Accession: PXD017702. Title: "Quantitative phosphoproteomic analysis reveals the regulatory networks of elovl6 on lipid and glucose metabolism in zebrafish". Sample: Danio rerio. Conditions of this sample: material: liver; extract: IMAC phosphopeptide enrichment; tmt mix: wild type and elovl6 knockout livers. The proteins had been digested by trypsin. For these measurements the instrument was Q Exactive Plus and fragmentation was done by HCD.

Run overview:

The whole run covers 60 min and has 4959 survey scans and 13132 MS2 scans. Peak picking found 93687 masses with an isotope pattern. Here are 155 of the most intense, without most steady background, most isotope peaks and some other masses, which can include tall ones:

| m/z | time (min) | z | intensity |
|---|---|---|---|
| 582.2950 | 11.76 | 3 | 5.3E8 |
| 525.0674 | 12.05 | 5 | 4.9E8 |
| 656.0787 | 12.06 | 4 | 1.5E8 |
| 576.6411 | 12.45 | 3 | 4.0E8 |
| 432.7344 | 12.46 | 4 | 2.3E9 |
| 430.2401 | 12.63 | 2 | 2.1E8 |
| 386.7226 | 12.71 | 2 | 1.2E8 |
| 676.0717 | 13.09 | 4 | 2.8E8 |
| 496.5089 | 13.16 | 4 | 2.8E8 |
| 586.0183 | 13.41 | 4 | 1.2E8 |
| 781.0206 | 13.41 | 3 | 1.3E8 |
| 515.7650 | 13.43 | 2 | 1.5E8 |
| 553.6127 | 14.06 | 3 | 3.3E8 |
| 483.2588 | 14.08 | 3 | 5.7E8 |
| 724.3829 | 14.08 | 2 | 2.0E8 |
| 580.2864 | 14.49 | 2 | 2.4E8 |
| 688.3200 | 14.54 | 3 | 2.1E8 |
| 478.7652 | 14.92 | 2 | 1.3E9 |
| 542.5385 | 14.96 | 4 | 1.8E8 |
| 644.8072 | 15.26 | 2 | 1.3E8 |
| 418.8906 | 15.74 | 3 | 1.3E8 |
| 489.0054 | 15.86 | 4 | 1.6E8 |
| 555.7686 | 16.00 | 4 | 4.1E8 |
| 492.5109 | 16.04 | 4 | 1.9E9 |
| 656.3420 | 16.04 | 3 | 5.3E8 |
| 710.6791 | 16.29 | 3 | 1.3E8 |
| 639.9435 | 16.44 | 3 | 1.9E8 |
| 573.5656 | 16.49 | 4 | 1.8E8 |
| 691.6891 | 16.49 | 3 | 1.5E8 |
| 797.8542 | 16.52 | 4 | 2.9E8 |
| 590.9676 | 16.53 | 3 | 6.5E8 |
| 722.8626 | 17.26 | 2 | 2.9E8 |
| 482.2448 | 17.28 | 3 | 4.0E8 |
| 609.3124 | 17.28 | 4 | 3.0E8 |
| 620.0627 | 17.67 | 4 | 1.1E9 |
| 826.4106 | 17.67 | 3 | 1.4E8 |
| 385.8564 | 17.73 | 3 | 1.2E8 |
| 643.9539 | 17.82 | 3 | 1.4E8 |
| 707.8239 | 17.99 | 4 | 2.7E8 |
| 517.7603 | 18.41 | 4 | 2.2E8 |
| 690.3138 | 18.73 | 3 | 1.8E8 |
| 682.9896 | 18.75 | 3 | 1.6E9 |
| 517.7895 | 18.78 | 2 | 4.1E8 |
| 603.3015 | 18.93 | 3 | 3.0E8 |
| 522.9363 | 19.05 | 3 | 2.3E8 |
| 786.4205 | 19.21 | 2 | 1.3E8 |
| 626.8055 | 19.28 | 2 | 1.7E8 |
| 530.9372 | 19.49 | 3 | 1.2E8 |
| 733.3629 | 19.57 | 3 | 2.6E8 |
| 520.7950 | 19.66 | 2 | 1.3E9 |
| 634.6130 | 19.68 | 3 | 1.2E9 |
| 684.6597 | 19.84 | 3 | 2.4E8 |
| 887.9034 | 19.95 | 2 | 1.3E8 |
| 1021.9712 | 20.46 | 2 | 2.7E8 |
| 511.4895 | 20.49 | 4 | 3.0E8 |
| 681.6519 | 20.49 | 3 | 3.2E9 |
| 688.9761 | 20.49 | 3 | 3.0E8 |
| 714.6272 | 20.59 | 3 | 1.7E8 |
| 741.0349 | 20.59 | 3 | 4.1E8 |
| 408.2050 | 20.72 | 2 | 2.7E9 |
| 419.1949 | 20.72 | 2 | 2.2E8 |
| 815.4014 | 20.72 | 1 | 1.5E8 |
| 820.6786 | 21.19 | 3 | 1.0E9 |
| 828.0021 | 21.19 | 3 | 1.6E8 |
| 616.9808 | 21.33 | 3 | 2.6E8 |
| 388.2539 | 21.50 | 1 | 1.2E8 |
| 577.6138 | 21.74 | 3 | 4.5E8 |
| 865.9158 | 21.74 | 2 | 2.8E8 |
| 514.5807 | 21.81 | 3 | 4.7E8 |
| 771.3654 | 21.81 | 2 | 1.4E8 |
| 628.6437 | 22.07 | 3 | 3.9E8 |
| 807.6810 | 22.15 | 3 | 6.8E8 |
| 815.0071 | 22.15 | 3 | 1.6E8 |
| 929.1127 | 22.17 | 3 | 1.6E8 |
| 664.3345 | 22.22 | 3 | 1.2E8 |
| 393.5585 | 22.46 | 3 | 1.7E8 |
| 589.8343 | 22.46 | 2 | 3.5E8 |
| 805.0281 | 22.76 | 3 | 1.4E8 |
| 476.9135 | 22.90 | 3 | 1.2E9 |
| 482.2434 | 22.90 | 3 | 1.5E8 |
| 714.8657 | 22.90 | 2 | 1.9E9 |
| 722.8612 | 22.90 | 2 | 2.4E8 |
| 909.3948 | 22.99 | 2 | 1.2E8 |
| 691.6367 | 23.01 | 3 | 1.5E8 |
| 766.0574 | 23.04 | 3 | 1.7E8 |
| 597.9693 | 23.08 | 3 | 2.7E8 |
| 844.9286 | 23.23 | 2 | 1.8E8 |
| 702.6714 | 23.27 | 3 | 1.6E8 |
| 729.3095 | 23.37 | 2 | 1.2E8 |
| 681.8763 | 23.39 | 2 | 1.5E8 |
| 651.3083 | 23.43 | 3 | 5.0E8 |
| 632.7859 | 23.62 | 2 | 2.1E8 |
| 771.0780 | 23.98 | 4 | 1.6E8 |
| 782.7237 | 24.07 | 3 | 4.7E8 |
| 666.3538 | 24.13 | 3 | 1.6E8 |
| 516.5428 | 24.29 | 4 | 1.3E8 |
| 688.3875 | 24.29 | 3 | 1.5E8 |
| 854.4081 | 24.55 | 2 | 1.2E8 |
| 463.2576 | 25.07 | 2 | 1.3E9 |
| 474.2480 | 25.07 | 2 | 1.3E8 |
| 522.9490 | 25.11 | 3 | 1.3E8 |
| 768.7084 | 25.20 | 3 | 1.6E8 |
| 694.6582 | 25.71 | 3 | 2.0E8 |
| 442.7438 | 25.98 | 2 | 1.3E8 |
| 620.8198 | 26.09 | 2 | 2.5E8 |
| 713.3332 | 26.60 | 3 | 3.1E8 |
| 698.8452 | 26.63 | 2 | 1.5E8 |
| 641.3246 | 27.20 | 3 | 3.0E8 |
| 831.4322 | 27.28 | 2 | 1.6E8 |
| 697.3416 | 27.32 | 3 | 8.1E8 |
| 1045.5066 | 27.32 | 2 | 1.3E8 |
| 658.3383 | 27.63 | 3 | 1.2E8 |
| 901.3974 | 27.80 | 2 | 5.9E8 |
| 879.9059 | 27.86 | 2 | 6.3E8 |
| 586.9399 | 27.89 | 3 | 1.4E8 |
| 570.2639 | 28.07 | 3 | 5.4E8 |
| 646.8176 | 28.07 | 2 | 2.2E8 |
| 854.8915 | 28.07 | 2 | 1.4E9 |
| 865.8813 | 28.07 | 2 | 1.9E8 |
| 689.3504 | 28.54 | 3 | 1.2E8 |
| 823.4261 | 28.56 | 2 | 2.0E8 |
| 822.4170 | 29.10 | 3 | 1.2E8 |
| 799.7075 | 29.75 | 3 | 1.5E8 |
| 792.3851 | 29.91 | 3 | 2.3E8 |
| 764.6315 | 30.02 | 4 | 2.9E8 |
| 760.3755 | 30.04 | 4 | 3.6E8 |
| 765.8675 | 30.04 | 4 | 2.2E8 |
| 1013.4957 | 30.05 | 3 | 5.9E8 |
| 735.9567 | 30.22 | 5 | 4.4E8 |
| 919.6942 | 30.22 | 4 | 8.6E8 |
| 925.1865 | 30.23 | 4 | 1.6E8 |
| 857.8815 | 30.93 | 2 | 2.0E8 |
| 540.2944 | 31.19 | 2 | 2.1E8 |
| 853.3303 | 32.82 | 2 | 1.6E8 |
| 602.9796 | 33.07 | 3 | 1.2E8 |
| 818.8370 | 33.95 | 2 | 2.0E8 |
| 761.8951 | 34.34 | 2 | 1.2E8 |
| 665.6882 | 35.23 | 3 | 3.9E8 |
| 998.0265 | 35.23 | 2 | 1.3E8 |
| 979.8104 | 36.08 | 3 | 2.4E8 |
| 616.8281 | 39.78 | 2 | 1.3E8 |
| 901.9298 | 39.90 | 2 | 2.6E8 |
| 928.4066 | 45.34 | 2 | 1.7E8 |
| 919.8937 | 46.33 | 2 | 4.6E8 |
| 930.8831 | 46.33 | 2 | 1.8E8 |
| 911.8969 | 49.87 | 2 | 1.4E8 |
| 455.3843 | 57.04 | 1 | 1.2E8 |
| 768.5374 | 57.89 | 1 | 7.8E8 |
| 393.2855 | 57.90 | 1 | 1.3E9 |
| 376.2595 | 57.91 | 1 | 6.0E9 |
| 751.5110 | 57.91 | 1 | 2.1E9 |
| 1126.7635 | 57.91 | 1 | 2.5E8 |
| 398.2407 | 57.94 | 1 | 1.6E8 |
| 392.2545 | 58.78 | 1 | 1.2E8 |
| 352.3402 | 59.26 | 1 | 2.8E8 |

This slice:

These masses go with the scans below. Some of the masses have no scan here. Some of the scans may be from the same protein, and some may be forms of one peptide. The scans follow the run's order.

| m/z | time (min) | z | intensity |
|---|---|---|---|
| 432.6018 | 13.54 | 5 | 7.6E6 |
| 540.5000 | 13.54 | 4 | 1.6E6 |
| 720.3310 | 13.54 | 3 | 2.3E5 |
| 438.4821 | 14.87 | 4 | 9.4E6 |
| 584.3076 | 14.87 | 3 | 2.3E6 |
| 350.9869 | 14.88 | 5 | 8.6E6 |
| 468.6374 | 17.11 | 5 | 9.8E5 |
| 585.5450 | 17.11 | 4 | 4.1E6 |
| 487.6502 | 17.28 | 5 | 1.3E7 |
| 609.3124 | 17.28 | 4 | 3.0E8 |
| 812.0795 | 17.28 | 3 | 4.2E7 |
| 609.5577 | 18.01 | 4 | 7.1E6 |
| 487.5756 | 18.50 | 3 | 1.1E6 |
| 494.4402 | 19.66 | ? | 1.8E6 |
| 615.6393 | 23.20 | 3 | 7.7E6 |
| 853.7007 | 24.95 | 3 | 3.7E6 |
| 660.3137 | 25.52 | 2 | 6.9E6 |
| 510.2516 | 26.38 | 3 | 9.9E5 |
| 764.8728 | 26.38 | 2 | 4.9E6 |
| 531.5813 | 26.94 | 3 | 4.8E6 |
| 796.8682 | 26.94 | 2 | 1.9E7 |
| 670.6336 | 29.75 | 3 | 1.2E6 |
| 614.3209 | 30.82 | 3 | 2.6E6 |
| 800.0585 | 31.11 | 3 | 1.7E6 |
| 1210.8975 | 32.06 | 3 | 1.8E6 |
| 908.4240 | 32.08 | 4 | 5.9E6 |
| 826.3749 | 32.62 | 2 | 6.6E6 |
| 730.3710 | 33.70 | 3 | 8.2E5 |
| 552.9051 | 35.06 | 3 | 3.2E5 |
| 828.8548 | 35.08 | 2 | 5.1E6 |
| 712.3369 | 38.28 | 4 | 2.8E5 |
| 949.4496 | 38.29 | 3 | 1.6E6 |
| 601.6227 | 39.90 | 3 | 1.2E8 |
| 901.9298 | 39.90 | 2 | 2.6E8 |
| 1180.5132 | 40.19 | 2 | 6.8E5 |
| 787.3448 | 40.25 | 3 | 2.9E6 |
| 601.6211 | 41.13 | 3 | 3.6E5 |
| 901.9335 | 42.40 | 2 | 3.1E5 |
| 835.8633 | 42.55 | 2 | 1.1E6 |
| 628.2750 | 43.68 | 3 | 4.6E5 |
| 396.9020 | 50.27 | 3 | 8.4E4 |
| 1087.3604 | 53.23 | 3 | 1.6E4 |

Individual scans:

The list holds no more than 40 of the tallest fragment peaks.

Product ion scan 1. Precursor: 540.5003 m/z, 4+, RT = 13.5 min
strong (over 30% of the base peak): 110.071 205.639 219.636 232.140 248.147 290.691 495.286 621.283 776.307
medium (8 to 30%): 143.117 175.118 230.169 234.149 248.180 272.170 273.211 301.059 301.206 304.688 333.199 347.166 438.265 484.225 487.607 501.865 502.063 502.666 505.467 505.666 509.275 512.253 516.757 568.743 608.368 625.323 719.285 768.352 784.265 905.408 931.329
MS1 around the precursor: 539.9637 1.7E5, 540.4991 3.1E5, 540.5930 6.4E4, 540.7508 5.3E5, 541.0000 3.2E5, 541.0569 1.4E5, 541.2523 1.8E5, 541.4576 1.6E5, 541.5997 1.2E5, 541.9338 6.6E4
Likeliest peptide: [+229.1629]-AHGLGGGEDC[+57.0215]AHFHHDGR
Reliability: very high
Assigned peaks:
immonium H 110.071
y1 175.118
b2^2+ 219.636
cleaved tag 230.169
y2 232.140
b3^2+ 248.147
a1 273.211
b1 301.206
b4^2+ 304.688
b5^2+ 333.199
y3 347.166
b2 438.265
y4 484.225
b3 495.286
b9^2+ 512.253
y9^2+ 568.743
b4 608.368
y5 621.283
y12^2+ 719.285
y6 768.352
y14^2+ 776.307
y7 905.408

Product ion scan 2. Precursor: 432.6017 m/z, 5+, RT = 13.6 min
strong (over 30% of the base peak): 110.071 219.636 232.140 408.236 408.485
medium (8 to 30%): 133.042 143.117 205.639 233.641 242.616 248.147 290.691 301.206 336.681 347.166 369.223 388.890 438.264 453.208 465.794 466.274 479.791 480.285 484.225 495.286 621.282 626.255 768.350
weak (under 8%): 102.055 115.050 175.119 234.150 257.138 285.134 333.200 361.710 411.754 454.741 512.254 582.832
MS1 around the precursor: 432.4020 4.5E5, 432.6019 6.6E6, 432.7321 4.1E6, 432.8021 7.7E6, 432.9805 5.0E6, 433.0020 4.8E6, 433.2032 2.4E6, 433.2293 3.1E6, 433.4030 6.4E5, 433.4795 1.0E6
Same neutral mass as scan 1, at another charge and at about the same time. Shared peaks include scan 1's b5^2+, b9^2+, y1, y2, y3, y4, y5 and y6.
Likeliest peptide: [+229.1629]-AHGLGGGEDC[+57.0215]AHFHHDGR
Reliability: very high
Assigned peaks:
immonium E 102.055
immonium H 110.071
internal GG 115.050
immonium C(cam) 133.042
y1 175.119
b2^2+ 219.636
y2 232.140
y4^2+ 242.616
b3^2+ 248.147
internal HF-28 257.138
internal HF 285.134
b1 301.206
b5^2+ 333.200
y3 347.166
b6^2+ 361.710
b2 438.264
y7^2+ 453.208
b8^2+ 454.741
y4 484.225
b3 495.286
b9^2+ 512.254
y5 621.282
y10^2+ 626.255
y6 768.350

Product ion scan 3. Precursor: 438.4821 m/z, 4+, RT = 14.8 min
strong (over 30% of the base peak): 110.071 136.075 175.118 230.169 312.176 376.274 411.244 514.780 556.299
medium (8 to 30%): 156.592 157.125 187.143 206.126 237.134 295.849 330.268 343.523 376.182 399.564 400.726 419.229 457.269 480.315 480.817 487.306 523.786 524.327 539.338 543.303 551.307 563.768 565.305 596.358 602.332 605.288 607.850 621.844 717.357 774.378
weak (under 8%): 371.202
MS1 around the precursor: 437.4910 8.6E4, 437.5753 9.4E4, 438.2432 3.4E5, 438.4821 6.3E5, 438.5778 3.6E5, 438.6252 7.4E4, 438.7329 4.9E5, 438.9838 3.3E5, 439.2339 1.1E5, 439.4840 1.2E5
Likeliest peptide: [+229.1629]-AHRHS[+79.9663]LDTIVHR
Reliability: very high
Assigned peaks:
immonium H 110.071
y2^2+ 156.592
y1 175.118
y3^2+ 206.126
cleaved tag 230.169
internal VH 237.134
y2 312.176
b7^3+ 376.182
b5-98^2+ 400.726
y3 411.244
b6-98^2+ 457.269
b7-98^2+ 514.780
y4 524.327
b7^2+ 563.768
b8-98^2+ 565.305
b8-18^2+ 605.288
b9-98^2+ 621.844

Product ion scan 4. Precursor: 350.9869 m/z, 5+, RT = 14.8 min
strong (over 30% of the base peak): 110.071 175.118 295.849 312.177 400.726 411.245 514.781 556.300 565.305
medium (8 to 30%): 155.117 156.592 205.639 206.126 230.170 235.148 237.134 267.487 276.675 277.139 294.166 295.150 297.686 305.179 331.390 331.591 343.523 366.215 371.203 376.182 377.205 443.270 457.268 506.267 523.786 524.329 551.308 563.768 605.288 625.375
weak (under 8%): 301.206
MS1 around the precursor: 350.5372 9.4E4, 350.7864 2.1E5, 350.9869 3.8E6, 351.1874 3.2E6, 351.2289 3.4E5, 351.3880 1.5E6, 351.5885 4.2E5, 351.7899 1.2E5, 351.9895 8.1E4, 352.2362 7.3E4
Same neutral mass as scan 3, in a different charge state and at about the same time. Recurring here: that scan's b7^2+, b7^3+, y1, y2, y2^2+, y3, y3^2+ and y4.
Likeliest peptide: [+229.1629]-AHRHS[+79.9663]LDTIVHR
Reliability: very high
Assigned peaks:
immonium H 110.071
y2^2+ 156.592
y1 175.118
y3^2+ 206.126
cleaved tag 230.170
internal VH 237.134
y2-18 294.166
y2-17 295.150
b3^2+ 297.686
b1 301.206
y2 312.177
p-98^5+ 331.390
p-98^5+ isotope 331.591
b4^2+ 366.215
b7^3+ 376.182
b5-98^2+ 400.726
y3 411.245
b6-98^2+ 457.268
b7-98^2+ 514.781
y4 524.329
b7^2+ 563.768
b8-98^2+ 565.305
b8-18^2+ 605.288
y5 625.375

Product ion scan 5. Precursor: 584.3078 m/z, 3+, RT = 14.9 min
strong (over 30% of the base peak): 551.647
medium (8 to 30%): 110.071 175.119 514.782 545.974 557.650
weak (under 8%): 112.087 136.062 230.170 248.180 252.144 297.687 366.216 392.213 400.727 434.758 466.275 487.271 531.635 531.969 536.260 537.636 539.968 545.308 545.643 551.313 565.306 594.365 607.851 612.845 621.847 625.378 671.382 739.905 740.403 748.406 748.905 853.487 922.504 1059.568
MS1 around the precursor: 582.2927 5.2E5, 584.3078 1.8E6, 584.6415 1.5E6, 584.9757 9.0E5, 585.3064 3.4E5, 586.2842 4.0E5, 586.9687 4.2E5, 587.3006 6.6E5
Same neutral mass as scan 4, at another charge and at about the same time. The peaks in common include scan 4's b3^2+, b4^2+, y1 and y5.
Likeliest peptide: [+229.1629]-AHRHS[+79.9663]LDTIVHR
Reliability: very high
Assigned peaks:
immonium H 110.071
immonium R-17 112.087
y1 175.119
cleaved tag 230.170
b3^2+ 297.687
b4^2+ 366.216
b5-98^2+ 400.727
b7-98^2+ 514.782
p-98^3+ 551.647
b8-98^2+ 565.306
b3 594.365
b9-98^2+ 621.847
y5 625.378
b10-98^2+ 671.382
b11-98^2+ 739.905
y6 740.403
y7 853.487
y8-98 922.504
y9-98 1059.568

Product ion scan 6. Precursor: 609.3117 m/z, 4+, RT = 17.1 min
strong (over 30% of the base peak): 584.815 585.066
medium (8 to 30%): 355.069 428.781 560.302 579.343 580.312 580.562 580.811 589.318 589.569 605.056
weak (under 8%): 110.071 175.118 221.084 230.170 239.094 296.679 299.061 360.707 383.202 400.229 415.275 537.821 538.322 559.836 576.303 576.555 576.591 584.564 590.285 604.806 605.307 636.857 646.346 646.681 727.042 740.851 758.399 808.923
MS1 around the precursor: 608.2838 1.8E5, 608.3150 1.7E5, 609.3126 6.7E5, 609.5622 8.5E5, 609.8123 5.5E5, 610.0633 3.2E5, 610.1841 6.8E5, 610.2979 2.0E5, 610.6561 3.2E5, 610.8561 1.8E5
Likeliest peptide: [+229.1629]-RHS[+79.9663]QTNEDVSDK[+229.1629]VPQR
Reliability: very high
Assigned peaks:
immonium H 110.071
y1 175.118
cleaved tag 230.170
b3-98^2+ 296.679
b4-98^2+ 360.707
y3-17 383.202
y3 400.229
y5^2+ 428.781
y8^2+ 579.343
p-98^4+ 584.815
p-98^4+ isotope 585.066
b8-98^2+ 590.285
p-18^4+ 604.806
p-17^4+ 605.056
p-17^4+ isotope 605.307
y9^2+ 636.857
b11-98^2+ 740.851
y11^2+ 758.399
y12^2+ 808.923

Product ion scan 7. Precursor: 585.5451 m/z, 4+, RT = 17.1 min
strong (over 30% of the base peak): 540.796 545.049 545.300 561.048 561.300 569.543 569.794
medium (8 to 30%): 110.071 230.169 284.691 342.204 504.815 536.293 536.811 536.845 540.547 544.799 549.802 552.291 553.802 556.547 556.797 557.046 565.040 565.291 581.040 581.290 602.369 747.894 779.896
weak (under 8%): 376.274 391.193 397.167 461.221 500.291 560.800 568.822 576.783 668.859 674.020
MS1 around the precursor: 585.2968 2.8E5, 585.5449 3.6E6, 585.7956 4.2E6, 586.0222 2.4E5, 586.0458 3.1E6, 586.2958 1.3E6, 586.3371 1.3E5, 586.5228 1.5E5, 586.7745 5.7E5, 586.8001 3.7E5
Likeliest peptide: [+229.1629]-RLS[+79.9663]DGTAEHM[+15.9949]SARPEK[+229.1629]
Reliability: high
Assigned peaks:
immonium H 110.071
cleaved tag 230.169
b3-98^2+ 284.691
b4-98^2+ 342.204
y1 376.274
b4^2+ 391.193
b6-18^2+ 461.221
p-98^4+ 561.048
p-98^4+ isotope 561.300
p-64^4+ 569.543
p-64^4+ isotope 569.794
p-18^4+ 581.040
p-17^4+ 581.290
y3 602.369
y12-64^2+ 747.894
y12^2+ 779.896

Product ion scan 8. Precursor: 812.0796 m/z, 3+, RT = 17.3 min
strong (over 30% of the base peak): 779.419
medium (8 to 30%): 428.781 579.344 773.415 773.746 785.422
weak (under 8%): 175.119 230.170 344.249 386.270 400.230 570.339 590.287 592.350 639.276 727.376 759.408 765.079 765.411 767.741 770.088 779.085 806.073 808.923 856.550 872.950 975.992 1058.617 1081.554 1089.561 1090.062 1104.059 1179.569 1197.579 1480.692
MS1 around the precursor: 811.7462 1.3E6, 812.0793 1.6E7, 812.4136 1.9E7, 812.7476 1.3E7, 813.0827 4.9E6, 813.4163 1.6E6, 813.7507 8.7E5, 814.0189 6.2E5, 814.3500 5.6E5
Same neutral mass as scan 6, at another charge and at about the same time. Recurring here: that scan's y1, y3, y5^2+, y8^2+ and y12^2+.
Likeliest peptide: [+229.1629]-RHS[+79.9663]QTNEDVSDK[+229.1629]VPQR
Reliability: very high
Assigned peaks:
y1 175.119
cleaved tag 230.170
b1 386.270
y3 400.230
y5^2+ 428.781
y8-18^2+ 570.339
y8^2+ 579.344
b8-98^2+ 590.287
b3-98 592.350
b8^2+ 639.276
p-98^3+ 779.419
p-18^3+ 806.073
y12^2+ 808.923
y5 856.550
y13^2+ 872.950
y15-98^2+ 975.992
y7 1058.617
b8-98 1179.569
b11-98 1480.692

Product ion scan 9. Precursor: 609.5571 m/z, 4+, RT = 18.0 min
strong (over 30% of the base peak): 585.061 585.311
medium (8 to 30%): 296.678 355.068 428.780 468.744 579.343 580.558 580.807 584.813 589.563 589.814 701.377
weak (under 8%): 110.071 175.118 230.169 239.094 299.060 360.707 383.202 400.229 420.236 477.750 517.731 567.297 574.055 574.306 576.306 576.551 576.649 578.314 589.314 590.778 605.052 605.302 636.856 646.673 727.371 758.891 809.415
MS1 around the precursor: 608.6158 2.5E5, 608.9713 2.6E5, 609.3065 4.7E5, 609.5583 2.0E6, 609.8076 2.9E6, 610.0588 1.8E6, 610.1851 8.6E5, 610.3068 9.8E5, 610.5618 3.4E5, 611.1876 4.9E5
Compared with scan 6, this peptide measures about 0.98 Da heavier. The peaks in common include scan 6's y1, y3, y5^2+, y8^2+ and y9^2+. Shifted by that mass, divided by the ion's charge: scan 6's y11^2+ to 758.891.
Likeliest peptide: [+229.1629]-RHSQT[+79.9663]N[+0.9840]EDVSDK[+229.1629]VPQR
Reliability: moderate
Assigned peaks:
immonium H 110.071
y1 175.118
cleaved tag 230.169
b3-18^2+ 296.678
b4-18^2+ 360.707
y3-17 383.202
y3 400.229
y5^2+ 428.780
b6-98^2+ 468.744
b6^2+ 517.731
y8^2+ 579.343
p-98^4+ 585.061
p-98^4+ isotope 585.311
b8-98^2+ 590.778
p-18^4+ 605.052
p-17^4+ 605.302
y9^2+ 636.856
y10^2+ 701.377
y11^2+ 758.891

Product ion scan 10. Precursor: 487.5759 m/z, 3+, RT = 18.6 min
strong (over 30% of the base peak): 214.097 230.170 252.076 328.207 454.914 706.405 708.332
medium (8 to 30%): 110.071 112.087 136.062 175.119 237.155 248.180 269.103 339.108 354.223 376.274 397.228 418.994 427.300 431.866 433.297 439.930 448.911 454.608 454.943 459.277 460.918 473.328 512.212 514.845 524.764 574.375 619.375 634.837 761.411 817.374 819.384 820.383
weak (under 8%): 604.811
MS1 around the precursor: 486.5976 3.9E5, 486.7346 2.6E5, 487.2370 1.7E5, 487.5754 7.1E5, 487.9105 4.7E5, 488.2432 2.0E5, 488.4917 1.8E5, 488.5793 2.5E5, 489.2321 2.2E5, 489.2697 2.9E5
Likeliest peptide: not identified

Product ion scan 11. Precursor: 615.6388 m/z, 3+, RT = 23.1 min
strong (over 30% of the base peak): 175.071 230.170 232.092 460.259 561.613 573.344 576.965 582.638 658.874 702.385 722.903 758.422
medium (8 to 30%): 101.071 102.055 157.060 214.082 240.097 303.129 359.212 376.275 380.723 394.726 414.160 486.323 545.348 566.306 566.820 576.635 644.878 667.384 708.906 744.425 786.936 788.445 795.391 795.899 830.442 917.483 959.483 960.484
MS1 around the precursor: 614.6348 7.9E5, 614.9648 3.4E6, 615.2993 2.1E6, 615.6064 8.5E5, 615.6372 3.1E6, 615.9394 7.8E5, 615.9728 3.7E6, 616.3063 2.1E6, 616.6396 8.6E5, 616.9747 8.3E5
Likeliest peptide: [+229.1629]-ETIEQEK[+229.1629]QAGSS[+79.9663]
Reliability: low
Not ruled out: [+229.1629]-ETIEQEK[+229.1629]QAGS[+79.9663]S (low)
Too few site-determining ions to place the modification firmly.
Assigned peaks (best match):
immonium Q 101.071
immonium E 102.055
y2-98 175.071
cleaved tag 230.170
y3-98 232.092
y4-98 303.129
b1 359.212
y6-98^2+ 394.726
b2 460.259
internal K[+229.1629]Q 486.323
a3 545.348
b3 573.344
b7^2+ 658.874
b4 702.385
b8^2+ 722.903
b9^2+ 758.422
b10^2+ 786.936
y6-98 788.445
b5 830.442
y7-98 917.483
b6 959.483

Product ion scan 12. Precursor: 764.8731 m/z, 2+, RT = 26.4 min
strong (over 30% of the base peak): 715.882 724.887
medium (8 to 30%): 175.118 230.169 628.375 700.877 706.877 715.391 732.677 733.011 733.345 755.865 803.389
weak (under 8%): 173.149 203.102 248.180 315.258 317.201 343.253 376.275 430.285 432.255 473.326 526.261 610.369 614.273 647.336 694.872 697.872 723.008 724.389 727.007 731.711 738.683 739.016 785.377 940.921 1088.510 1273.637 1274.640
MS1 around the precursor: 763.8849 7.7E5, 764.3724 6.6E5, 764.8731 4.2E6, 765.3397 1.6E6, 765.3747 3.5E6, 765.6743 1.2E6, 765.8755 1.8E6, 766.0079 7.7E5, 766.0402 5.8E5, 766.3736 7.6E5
Likeliest peptide: [+229.1629]-LSGC[+57.0215]SS[+79.9663]PVGTVR
Reliability: high
Not ruled out: [+229.1629]-LSGC[+57.0215]S[+79.9663]SPVGTVR (very low)
Too few site-determining ions to place the modification firmly.
Assigned peaks (best match):
y1 175.118
cleaved tag 230.169
a1 315.258
b1 343.253
b2 430.285
y4 432.255
y6-18 610.369
y6 628.375
b4 647.336
p-98^2+ 715.882
p-18^2+ 755.865
b6-98 803.389
y11-98 1088.510

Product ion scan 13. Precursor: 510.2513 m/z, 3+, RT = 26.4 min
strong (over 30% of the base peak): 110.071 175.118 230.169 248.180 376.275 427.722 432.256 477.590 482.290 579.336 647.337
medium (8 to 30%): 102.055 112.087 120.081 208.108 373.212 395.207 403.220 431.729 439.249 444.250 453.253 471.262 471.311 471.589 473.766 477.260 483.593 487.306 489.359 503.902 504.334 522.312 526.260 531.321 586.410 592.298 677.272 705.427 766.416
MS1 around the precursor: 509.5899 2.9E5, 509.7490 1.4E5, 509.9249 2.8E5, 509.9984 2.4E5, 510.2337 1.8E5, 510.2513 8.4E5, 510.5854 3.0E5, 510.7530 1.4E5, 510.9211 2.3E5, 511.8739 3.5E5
Same neutral mass as scan 12, in a different charge state and at about the same time. The peaks in common include scan 12's b4, y1 and y4.
Likeliest peptide: [+229.1629]-LSGC[+57.0215]SS[+79.9663]PVGTVR
Reliability: moderate
Not ruled out: [+229.1629]-LSGC[+57.0215]S[+79.9663]SPVGTVR (very low)
Too few site-determining ions to place the modification firmly.
Assigned peaks (best match):
immonium R-17 112.087
y1 175.118
cleaved tag 230.169
y4 432.256
p-98^3+ 477.590
b3 487.306
y5 531.321
b4 647.337

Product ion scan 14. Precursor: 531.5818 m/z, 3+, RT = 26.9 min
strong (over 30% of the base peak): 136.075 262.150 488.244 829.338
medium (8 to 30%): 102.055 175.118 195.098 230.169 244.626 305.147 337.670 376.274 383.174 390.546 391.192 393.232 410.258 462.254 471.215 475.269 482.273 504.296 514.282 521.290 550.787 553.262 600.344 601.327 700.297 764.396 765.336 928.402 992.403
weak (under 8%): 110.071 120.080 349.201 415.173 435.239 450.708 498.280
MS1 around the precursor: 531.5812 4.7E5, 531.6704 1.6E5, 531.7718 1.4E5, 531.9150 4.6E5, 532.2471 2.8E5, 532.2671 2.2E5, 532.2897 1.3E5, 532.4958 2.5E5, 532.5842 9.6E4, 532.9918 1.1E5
Likeliest peptide: [+229.1629]-YC[+57.0215]M[+15.9949]EYIPESR
Reliability: very high
Assigned peaks:
immonium E 102.055
immonium Y 136.075
y1 175.118
cleaved tag 230.169
y4^2+ 244.626
y2 262.150
y3 391.192
b1 393.232
y4-17 471.215
y4 488.244
b2 553.262
y5 601.327
b3 700.297
y6 764.396
b4-64 765.336
b4 829.338
b5-64 928.402
b5 992.403

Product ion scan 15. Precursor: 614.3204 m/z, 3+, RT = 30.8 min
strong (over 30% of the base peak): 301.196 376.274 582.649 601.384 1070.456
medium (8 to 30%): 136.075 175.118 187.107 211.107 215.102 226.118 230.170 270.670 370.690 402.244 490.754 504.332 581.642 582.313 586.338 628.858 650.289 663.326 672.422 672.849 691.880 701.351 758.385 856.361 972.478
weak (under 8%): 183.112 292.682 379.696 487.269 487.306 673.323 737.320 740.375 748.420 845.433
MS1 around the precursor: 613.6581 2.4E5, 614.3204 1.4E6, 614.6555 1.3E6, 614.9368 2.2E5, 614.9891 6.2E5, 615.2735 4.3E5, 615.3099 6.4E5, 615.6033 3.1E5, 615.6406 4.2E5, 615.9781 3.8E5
Likeliest peptide: [+229.1629]-TSS[+79.9663]VGDVDVAPQK[+229.1629]
Reliability: low
Not ruled out: [+229.1629]-TS[+79.9663]SVGDVDVAPQK[+229.1629] (low); [+229.1629]-T[+79.9663]SSVGDVDVAPQK[+229.1629] (very low)
Too few site-determining ions to place the modification firmly.
Assigned peaks (best match):
internal DV-28 187.107
internal DV 215.102
internal PQ 226.118
cleaved tag 230.170
y3-17^2+ 292.682
y3^2+ 301.196
y1 376.274
b3-98 487.269
y2-17 487.306
y2 504.332
b4-98 586.338
y3 601.384
y10^2+ 628.858
y4 672.422
b6-98 758.385
b6 856.361
b8-98 972.478
b8 1070.456

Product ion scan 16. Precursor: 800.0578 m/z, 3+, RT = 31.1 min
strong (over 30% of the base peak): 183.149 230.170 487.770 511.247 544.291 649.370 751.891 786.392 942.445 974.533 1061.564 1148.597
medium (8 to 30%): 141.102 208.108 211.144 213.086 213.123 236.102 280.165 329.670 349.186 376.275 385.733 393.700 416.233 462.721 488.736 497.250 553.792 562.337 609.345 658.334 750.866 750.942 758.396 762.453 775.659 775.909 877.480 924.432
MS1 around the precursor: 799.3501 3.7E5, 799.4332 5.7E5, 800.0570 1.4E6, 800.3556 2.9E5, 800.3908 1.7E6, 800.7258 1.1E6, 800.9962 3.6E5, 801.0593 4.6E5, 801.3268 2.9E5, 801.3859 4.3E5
Likeliest peptide: [+229.1629]-DAQNQSS[+79.9663]PLSSPDISK[+229.1629]AD
Reliability: moderate
Not ruled out: [+229.1629]-DAQNQS[+79.9663]SPLSSPDISK[+229.1629]AD (very low)
Too few site-determining ions to place the modification firmly.
Assigned peaks (best match):
internal PL-28 183.149
internal PL 211.144
internal PD 213.086
cleaved tag 230.170
b2 416.233
y7^2+ 487.770
b3 544.291
y3 562.337
y4 649.370
b4 658.334
a5 758.396
y5 762.453
b5 786.392
y6 877.480
b7-98 942.445
y7 974.533
y8 1061.564
y9 1148.597

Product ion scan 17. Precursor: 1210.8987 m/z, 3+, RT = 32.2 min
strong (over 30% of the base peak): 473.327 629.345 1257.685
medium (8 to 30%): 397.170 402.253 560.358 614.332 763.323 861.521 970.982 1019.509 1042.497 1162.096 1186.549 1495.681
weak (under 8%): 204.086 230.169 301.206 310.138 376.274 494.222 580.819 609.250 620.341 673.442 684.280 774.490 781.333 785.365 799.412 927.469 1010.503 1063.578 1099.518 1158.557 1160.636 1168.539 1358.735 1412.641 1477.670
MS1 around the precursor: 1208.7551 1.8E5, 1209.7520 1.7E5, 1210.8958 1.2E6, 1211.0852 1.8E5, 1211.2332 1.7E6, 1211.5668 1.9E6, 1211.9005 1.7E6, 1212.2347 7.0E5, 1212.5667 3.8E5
Likeliest peptide: [+229.1629]-ATPN[+0.9840]GQQDGSPET[+79.9663]PPPSDDATPPSDSTLSPK[+229.1629]
Reliability: high
Assigned peaks:
cleaved tag 230.169
b1 301.206
y1 376.274
internal PPSD 397.170
b2 402.253
y2 473.327
internal PPPSD 494.222
y3 560.358
y9^2+ 580.819
internal PPPSDD 609.250
b4 614.332
y10-18^2+ 620.341
y10^2+ 629.345
y4 673.442
y5 774.490
b6 799.412
y6 861.521
b7 927.469
y17^2+ 970.982
y18-18^2+ 1010.503
y18^2+ 1019.509
b8 1042.497
y8 1063.578
b9 1099.518
a10 1158.557
y9 1160.636
b10-18 1168.539
b10 1186.549
y10 1257.685
y11 1358.735
b12 1412.641
b13-98 1495.681

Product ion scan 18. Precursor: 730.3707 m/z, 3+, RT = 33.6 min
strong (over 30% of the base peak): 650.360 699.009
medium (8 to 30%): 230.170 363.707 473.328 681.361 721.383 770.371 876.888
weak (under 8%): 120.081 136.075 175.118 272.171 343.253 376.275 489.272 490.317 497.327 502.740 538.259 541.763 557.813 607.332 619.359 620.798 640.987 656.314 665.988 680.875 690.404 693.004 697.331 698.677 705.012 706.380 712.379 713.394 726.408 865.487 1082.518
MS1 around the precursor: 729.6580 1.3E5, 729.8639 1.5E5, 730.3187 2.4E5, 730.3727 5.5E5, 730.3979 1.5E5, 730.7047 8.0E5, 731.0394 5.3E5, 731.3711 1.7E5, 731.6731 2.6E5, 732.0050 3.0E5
Likeliest peptide: [+229.1629]-SRPSS[+79.9663]PTAFALDPPPSPR
Reliability: moderate
Not ruled out: [+229.1629]-SRPS[+79.9663]SPTAFALDPPPSPR (very low); [+229.1629]-S[+79.9663]RPSSPTAFALDPPPSPR (very low)
Too few site-determining ions to place the modification firmly.
Assigned peaks (best match):
immonium F 120.081
y1 175.118
cleaved tag 230.170
y2 272.171
b5-98^2+ 363.707
b7-18^2+ 502.740
b8-18^2+ 538.259
b10-98^2+ 607.332
b9^2+ 620.798
y6 650.360
b10^2+ 656.314
b12-98^2+ 721.383
b5-98 726.408
b12^2+ 770.371

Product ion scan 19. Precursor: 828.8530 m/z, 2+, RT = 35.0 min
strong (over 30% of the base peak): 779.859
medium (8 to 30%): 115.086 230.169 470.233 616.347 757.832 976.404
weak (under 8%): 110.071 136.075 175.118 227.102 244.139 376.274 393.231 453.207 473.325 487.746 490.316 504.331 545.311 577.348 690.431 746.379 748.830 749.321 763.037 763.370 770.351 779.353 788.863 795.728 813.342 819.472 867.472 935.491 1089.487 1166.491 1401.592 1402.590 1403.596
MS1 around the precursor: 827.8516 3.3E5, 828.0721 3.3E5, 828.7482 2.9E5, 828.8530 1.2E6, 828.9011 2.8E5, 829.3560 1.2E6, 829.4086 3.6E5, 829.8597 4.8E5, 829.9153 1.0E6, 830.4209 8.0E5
Likeliest peptide: [+229.1629]-YC[+57.0215]MEYIPES[+79.9663]R
Reliability: very high
Assigned peaks:
immonium Y 136.075
y1 175.118
internal PE 227.102
cleaved tag 230.169
y2-98 244.139
b1 393.231
y4-98 470.233
y6-98 746.379
p-98^2+ 779.859
b4 813.342
b5 976.404
b6 1089.487
y9-98 1166.491

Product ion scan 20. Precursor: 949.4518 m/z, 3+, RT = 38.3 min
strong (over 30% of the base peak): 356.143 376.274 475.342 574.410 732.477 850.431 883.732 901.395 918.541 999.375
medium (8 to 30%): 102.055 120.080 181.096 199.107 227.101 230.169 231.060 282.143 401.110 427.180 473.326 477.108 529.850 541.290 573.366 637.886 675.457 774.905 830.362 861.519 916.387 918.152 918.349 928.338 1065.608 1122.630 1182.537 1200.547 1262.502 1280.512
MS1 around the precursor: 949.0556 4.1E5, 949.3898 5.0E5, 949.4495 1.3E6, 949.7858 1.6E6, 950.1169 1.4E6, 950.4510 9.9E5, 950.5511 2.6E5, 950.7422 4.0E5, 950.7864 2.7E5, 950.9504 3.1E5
Likeliest peptide: [+229.1629]-QNS[+79.9663]C[+57.0215]EAPTTPEEAGFGEGTVVK[+229.1629]
Reliability: very high
Assigned peaks:
immonium E 102.055
immonium F 120.080
internal PT-18 181.096
internal PT 199.107
internal PE 227.101
cleaved tag 230.169
internal PEE 356.143
y1 376.274
internal PEEA 427.180
y2 475.342
b3-98 541.290
y3 574.410
y4 675.457
y5 732.477
y13^2+ 774.905
b5-98 830.362
y6 861.519
b6-98 901.395
y7 918.541
b5 928.338
b6 999.375
y8 1065.608
y9 1122.630
b9-98 1200.547
b9-18 1280.512

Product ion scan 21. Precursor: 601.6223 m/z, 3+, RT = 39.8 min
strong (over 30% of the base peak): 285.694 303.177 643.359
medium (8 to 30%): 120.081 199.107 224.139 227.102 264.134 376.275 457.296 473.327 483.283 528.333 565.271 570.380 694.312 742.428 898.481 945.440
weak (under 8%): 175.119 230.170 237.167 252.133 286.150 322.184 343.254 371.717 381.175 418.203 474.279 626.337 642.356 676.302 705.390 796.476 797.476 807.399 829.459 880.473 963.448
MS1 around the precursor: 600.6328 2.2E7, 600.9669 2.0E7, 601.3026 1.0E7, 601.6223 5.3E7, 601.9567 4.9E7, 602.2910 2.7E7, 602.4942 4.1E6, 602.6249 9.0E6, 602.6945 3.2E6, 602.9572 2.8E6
Likeliest peptide: [+229.1629]-INADVSS[+79.9663]LEFDQR
Reliability: high
Assigned peaks:
immonium F 120.081
y1 175.119
cleaved tag 230.170
y2-17 286.150
y2 303.177
b1 343.254
y3 418.203
b2 457.296
b3 528.333
y4 565.271
b4-17 626.337
b4 643.359
y5-18 676.302
y5 694.312
b5 742.428
y6 807.399
b6 829.459
b7-98 898.481
y8-98 963.448

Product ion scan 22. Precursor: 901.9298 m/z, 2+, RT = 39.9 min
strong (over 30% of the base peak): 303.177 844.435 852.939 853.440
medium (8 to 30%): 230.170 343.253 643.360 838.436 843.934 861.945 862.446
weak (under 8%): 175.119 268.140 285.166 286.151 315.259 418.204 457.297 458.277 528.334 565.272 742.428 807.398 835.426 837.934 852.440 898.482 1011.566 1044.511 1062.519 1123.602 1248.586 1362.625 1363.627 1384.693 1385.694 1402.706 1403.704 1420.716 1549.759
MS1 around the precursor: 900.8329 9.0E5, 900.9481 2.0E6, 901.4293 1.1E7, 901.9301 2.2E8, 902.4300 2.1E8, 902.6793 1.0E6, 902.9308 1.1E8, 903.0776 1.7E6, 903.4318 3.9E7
Same neutral mass as scan 21, in a different charge state and at about the same time. Shared peaks include that scan's b3, b4, b5, y1, y2, y3, y4 and y6.
Likeliest peptide: [+229.1629]-INADVSS[+79.9663]LEFDQR
Reliability: low
Not ruled out: [+229.1629]-INADVS[+79.9663]SLEFDQR (low)
Too few site-determining ions to place the modification firmly.
Assigned peaks (best match):
y1 175.119
cleaved tag 230.170
y2-18 285.166
y2-17 286.151
y2 303.177
a1 315.259
b1 343.253
y3 418.204
b2 457.297
b3 528.334
y4 565.272
b4 643.360
b5 742.428
y6 807.398
p-98^2+ 852.939
b7-98 898.482
b8-98 1011.566
y9-98 1062.519
y11-98 1248.586
y12-98 1362.625
y12-98 isotope 1363.627
b11-98 1402.706
b11-98 isotope 1403.704

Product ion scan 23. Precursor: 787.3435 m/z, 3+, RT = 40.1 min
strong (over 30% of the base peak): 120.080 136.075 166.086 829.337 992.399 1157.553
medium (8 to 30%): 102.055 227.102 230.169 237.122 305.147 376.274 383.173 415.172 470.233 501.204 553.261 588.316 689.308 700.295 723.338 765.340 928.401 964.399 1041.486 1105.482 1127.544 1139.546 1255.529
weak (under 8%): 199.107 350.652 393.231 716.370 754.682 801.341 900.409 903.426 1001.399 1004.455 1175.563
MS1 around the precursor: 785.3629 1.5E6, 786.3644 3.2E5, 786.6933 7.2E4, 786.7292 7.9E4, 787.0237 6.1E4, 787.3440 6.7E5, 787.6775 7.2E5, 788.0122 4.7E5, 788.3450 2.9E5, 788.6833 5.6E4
Compared with scan 14, this peptide measures about 767.29 Da heavier. Shared peaks include scan 14's b1, b2, b3, b4 and b5. Shifted by that mass: that scan's y4 to 1255.529 (y11 here).
Likeliest peptide: [+229.1629]-YC[+57.0215]M[+15.9949]EYIPESRPSS[+79.9663]PTAF
Reliability: low
Not ruled out: [+229.1629]-YC[+57.0215]M[+15.9949]EYIPES[+79.9663]RPSSPTAF (very low); [+229.1629]-YC[+57.0215]M[+15.9949]EYIPESRPS[+79.9663]SPTAF (very low)
Too few site-determining ions to place the modification firmly.
Assigned peaks (best match):
immonium E 102.055
immonium F 120.080
immonium Y 136.075
y1 166.086
internal PT 199.107
internal PE 227.102
cleaved tag 230.169
y2 237.122
b1 393.231
internal PESR 470.233
b2 553.261
b3 700.295
p-98^3+ 754.682
b4-64 765.340
a4 801.341
b4 829.337
b5-64 928.401
a5 964.399
b5 992.399
b6-64 1041.486
b6 1105.482
y11-98 1157.553
y11 1255.529

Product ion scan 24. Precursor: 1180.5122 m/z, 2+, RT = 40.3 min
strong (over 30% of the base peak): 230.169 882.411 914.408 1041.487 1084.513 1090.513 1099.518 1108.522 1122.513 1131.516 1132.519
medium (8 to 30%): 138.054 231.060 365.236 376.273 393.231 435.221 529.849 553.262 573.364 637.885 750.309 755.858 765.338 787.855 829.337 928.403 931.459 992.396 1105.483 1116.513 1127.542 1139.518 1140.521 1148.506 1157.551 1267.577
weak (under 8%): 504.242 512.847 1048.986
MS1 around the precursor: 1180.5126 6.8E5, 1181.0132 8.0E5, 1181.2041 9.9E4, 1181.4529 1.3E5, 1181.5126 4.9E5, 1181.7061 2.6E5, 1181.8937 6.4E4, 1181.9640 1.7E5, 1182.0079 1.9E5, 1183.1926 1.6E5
Compared with scan 14, the neutral mass is about 767.29 Da heavier. Recurring here: that scan's b1, b2, b4 and b5.
Likeliest peptide: [+229.1629]-YC[+57.0215]M[+15.9949]EYIPESRPSS[+79.9663]PTAF
Reliability: high
Assigned peaks:
cleaved tag 230.169
a1 365.236
b1 393.231
y4 435.221
y5-98 504.242
b2 553.262
b4-64 765.338
b10^2+ 787.855
b4 829.337
b13-98^2+ 914.408
b5-64 928.403
y9-98 931.459
b5 992.396
b6-64 1041.487
b16-98^2+ 1048.986
b6 1105.483
p-98^2+ 1131.516
p-64^2+ 1148.506
y11-98 1157.551
b8-64 1267.577

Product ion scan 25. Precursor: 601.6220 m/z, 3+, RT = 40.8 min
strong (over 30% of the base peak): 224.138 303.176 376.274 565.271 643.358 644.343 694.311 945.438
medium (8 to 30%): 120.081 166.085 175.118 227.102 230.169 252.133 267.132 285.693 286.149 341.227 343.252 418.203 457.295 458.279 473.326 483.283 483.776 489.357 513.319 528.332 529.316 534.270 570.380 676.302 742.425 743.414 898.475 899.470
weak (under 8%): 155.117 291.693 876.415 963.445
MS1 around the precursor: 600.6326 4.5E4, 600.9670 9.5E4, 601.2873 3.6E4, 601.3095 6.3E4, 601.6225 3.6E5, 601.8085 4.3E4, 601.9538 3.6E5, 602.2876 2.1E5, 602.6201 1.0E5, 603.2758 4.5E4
Same precursor as scan 21. Shared peaks include that scan's b3, b4, b5, y1, y2, y3, y4 and y5.
Likeliest peptide: [+229.1629]-INADVSS[+79.9663]LEFDQR
Reliability: moderate
Not ruled out: [+229.1629]-INADVS[+79.9663]SLEFDQR (very low)
Too few site-determining ions to place the modification firmly.
Assigned peaks (best match):
immonium F 120.081
y1 175.118
cleaved tag 230.169
y2-17 286.149
y2 303.176
b1 343.252
y3 418.203
b2 457.295
b3 528.332
y4 565.271
b4 643.358
y5-18 676.302
y5 694.311
b5 742.425
y7-98 876.415
b7-98 898.475
y8-98 963.445

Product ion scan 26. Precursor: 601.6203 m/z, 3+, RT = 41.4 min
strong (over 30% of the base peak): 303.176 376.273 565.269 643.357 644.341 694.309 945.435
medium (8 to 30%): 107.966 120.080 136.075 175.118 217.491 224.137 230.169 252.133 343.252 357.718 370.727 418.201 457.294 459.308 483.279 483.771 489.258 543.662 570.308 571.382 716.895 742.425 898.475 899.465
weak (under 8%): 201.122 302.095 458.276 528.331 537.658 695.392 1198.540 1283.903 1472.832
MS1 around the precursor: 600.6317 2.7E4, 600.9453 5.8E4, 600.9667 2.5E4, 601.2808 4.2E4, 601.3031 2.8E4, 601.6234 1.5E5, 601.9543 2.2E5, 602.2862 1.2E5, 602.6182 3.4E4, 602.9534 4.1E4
The same precursor as scan 21, but 2 min later. The peaks in common include that scan's b3, b4, b5, y1, y2, y3, y4 and y5.
Likeliest peptide: [+229.1629]-INADVSS[+79.9663]LEFDQR
Reliability: low
Not ruled out: [+229.1629]-INADVS[+79.9663]SLEFDQR (low)
Too few site-determining ions to place the modification firmly.
Assigned peaks (best match):
immonium F 120.080
y1 175.118
cleaved tag 230.169
y2 303.176
b1 343.252
y3 418.201
b2 457.294
b3 528.331
y4 565.269
b4 643.357
y5 694.309
b5 742.425
b7-98 898.475

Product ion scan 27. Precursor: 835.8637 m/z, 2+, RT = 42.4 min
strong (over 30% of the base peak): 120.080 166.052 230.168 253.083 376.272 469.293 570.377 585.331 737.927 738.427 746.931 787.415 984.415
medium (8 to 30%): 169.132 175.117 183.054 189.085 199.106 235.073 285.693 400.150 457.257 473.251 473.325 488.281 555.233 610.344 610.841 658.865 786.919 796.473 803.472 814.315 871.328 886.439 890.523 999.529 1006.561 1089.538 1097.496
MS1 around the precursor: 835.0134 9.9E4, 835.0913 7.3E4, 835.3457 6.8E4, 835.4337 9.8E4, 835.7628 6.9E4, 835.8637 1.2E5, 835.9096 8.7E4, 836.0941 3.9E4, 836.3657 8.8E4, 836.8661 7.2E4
Likeliest peptide: [+229.1629]-SSS[+79.9663]QDGIISSFSM[+15.9949]
Reliability: low
Not ruled out: [+229.1629]-SS[+79.9663]SQDGIISSFSM[+15.9949] (low)
Too few site-determining ions to place the modification firmly.
Assigned peaks (best match):
immonium F 120.080
y1 166.052
y2-64 189.085
cleaved tag 230.168
y2-18 235.073
y2 253.083
y3 400.150
b3-98 473.251
b5 814.315
b6 871.328
b7-98 886.439
b7 984.415
b8-98 999.529
b8 1097.496

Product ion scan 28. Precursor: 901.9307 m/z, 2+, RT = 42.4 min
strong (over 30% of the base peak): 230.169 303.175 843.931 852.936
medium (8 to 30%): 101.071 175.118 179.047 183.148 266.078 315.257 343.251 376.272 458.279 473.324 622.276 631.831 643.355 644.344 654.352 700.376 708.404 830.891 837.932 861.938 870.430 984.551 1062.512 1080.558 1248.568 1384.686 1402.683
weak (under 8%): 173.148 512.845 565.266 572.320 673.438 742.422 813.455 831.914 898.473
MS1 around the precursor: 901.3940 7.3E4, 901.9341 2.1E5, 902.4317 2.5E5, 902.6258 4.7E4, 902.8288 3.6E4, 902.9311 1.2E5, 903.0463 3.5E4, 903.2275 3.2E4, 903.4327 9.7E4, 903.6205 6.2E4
Same neutral mass as scan 21, in a different charge state, but 3 min later. Shared peaks include that scan's b1, b4, b5, y1, y2 and y4.
Likeliest peptide: [+229.1629]-INADVSS[+79.9663]LEFDQR
Reliability: low
Not ruled out: [+229.1629]-INADVS[+79.9663]SLEFDQR (low)
Too few site-determining ions to place the modification firmly.
Assigned peaks (best match):
immonium Q 101.071
y1 175.118
cleaved tag 230.169
y2 303.175
a1 315.257
b1 343.251
y4 565.266
b4 643.355
b5 742.422
p-98^2+ 852.936
b7-98 898.473
y9-98 1062.512
y11-98 1248.568
b11-98 1402.683

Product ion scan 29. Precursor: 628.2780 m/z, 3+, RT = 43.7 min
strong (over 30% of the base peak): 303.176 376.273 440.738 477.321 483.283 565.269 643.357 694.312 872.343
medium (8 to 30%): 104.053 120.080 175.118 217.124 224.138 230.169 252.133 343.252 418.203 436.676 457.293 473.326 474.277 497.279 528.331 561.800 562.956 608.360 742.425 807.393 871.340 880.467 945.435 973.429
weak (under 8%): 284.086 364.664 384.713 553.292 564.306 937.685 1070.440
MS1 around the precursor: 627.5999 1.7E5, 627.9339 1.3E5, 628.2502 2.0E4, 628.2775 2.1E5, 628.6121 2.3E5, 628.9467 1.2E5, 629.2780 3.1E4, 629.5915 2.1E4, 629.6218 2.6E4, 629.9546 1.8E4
Relative to scan 21, this peptide measures about 79.97 Da heavier. Shared peaks include scan 21's b4, b5, y1, y2, y3, y4, y5 and y6.
Likeliest peptide: [+229.1629]-INADVS[+79.9663]S[+79.9663]LEFDQR
Reliability: very high
Assigned peaks:
immonium F 120.080
y1 175.118
cleaved tag 230.169
y2 303.176
b1 343.252
y3 418.203
b2 457.293
b3 528.331
y4 565.269
b4 643.357
y5 694.312
b5 742.425
y6 807.393

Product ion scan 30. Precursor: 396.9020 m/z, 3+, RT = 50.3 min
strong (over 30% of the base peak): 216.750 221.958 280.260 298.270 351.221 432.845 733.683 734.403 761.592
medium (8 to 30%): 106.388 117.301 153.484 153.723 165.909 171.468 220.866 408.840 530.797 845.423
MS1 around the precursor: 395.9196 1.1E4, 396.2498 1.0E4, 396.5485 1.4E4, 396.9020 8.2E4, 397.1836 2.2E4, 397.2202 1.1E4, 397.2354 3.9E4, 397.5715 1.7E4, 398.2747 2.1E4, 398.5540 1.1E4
Likeliest peptide: unassigned

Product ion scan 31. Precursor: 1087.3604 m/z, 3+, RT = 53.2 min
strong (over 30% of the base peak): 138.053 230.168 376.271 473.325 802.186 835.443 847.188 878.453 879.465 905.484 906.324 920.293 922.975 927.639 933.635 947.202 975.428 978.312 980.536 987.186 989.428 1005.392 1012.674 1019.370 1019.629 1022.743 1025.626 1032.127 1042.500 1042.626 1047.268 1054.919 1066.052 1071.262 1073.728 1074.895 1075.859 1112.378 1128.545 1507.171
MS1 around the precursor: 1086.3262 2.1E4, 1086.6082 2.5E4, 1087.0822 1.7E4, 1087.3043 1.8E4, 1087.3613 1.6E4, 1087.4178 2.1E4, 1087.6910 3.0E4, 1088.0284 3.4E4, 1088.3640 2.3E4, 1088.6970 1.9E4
Likeliest peptide: no reliable match

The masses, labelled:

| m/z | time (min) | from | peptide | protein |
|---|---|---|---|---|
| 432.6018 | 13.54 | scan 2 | [+229.1629]-AHGLGGGEDC[+57.0215]AHFHHDGR | asgr1a |
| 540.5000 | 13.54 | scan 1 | [+229.1629]-AHGLGGGEDC[+57.0215]AHFHHDGR | asgr1a |
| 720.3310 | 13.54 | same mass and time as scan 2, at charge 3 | [+229.1629]-AHGLGGGEDC[+57.0215]AHFHHDGR | asgr1a |
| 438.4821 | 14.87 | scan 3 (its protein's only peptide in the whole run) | [+229.1629]-AHRHS[+79.9663]LDTIVHR | ulk1a (rests on one peptide) |
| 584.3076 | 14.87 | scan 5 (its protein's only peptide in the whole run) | [+229.1629]-AHRHS[+79.9663]LDTIVHR | ulk1a (rests on one peptide) |
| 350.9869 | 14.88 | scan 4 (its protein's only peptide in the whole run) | [+229.1629]-AHRHS[+79.9663]LDTIVHR | ulk1a (rests on one peptide) |
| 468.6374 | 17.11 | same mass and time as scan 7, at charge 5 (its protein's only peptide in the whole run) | [+229.1629]-RLS[+79.9663]DGTAEHM[+15.9949]SARPEK[+229.1629] | gpsm3 (rests on one peptide) |
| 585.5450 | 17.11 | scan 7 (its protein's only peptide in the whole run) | [+229.1629]-RLS[+79.9663]DGTAEHM[+15.9949]SARPEK[+229.1629] | gpsm3 (rests on one peptide) |
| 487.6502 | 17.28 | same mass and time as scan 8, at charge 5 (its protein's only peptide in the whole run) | [+229.1629]-RHS[+79.9663]QTNEDVSDK[+229.1629]VPQR | pnpla7b (rests on one peptide) |
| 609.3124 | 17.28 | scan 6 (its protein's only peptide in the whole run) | [+229.1629]-RHS[+79.9663]QTNEDVSDK[+229.1629]VPQR | pnpla7b (rests on one peptide) |
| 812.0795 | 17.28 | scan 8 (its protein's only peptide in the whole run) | [+229.1629]-RHS[+79.9663]QTNEDVSDK[+229.1629]VPQR | pnpla7b (rests on one peptide) |
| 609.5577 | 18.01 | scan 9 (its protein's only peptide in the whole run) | [+229.1629]-RHSQT[+79.9663]N[+0.9840]EDVSDK[+229.1629]VPQR (uncertain) | pnpla7b, if the peptide is right (rests on one peptide) |
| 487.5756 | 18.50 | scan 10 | unassigned | - |
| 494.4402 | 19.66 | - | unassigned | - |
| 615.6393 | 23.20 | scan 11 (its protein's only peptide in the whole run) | [+229.1629]-ETIEQEK[+229.1629]QAGSS[+79.9663] (site uncertain) | tmsb4x (rests on one peptide) |
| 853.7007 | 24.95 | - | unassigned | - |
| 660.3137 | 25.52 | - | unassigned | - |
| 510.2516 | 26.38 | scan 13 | [+229.1629]-LSGC[+57.0215]SS[+79.9663]PVGTVR (site uncertain) | arhgap45a |
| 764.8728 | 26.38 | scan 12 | [+229.1629]-LSGC[+57.0215]SS[+79.9663]PVGTVR (site uncertain) | arhgap45a |
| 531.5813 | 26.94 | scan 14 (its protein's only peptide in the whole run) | [+229.1629]-YC[+57.0215]M[+15.9949]EYIPESR | hal (rests on one peptide) |
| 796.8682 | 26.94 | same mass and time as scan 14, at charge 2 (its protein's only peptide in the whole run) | [+229.1629]-YC[+57.0215]M[+15.9949]EYIPESR | hal (rests on one peptide) |
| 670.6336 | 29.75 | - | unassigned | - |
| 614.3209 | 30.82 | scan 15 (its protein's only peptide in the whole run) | [+229.1629]-TSS[+79.9663]VGDVDVAPQK[+229.1629] (site uncertain) | cdc42bpb (rests on one peptide) |
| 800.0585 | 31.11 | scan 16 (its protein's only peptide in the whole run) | [+229.1629]-DAQNQSS[+79.9663]PLSSPDISK[+229.1629]AD (site uncertain) | tlcd3a (rests on one peptide) |
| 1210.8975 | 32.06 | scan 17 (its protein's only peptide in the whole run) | [+229.1629]-ATPN[+0.9840]GQQDGSPET[+79.9663]PPPSDDATPPSDSTLSPK[+229.1629] | eml4 (rests on one peptide) |
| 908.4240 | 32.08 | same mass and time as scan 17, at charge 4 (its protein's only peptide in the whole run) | [+229.1629]-ATPN[+0.9840]GQQDGSPET[+79.9663]PPPSDDATPPSDSTLSPK[+229.1629] | eml4 (rests on one peptide) |
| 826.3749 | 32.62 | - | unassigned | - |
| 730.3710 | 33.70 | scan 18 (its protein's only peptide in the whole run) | [+229.1629]-SRPSS[+79.9663]PTAFALDPPPSPR (site uncertain) | hal (rests on one peptide) |
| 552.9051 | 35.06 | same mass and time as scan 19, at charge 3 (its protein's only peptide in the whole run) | [+229.1629]-YC[+57.0215]MEYIPES[+79.9663]R | hal (rests on one peptide) |
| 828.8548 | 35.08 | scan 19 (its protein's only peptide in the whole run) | [+229.1629]-YC[+57.0215]MEYIPES[+79.9663]R | hal (rests on one peptide) |
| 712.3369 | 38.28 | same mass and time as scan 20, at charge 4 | [+229.1629]-QNS[+79.9663]C[+57.0215]EAPTTPEEAGFGEGTVVK[+229.1629] | arhgap45a |
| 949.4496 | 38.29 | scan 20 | [+229.1629]-QNS[+79.9663]C[+57.0215]EAPTTPEEAGFGEGTVVK[+229.1629] | arhgap45a |
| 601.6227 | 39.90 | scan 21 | [+229.1629]-INADVSS[+79.9663]LEFDQR | asgr1a |
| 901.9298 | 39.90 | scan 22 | [+229.1629]-INADVSS[+79.9663]LEFDQR (site uncertain) | asgr1a |
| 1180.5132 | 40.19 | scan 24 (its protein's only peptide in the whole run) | [+229.1629]-YC[+57.0215]M[+15.9949]EYIPESRPSS[+79.9663]PTAF | hal (rests on one peptide) |
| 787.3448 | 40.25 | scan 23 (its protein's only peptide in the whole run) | [+229.1629]-YC[+57.0215]M[+15.9949]EYIPESRPSS[+79.9663]PTAF (site uncertain) | hal (rests on one peptide) |
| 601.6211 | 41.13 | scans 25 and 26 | [+229.1629]-INADVSS[+79.9663]LEFDQR (site uncertain) | asgr1a |
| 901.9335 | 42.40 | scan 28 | [+229.1629]-INADVSS[+79.9663]LEFDQR (site uncertain) | asgr1a |
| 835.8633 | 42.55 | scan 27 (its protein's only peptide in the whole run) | [+229.1629]-SSS[+79.9663]QDGIISSFSM[+15.9949] (site uncertain) | cgnl1 (rests on one peptide) |
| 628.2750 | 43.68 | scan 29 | [+229.1629]-INADVS[+79.9663]S[+79.9663]LEFDQR | asgr1a |
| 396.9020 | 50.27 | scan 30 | unassigned | - |
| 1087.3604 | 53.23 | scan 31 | unassigned | - |

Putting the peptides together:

- Scans 1, 2, 21, 22, 25, 26, 28 and 29: 2 peptides of Asialoglycoprotein receptor 1 (asgr1a, F8W3Q0). These scans cover residues 116-128 and 261-278 of its 299 residues.
- Scans 12, 13 and 20: 2 peptides of Rho GTPase-activating protein 45 isoform X1 (arhgap45a, A0A8M1QL19). These scans cover residues 66-77 and 595-616 of its 1106 residues.
- Scans 14, 18, 19, 23 and 24: 3 peptides of Histidine ammonia-lyase isoform X1 (hal, A0AC58IU14). These scans cover residues 683-708 of its 714 residues.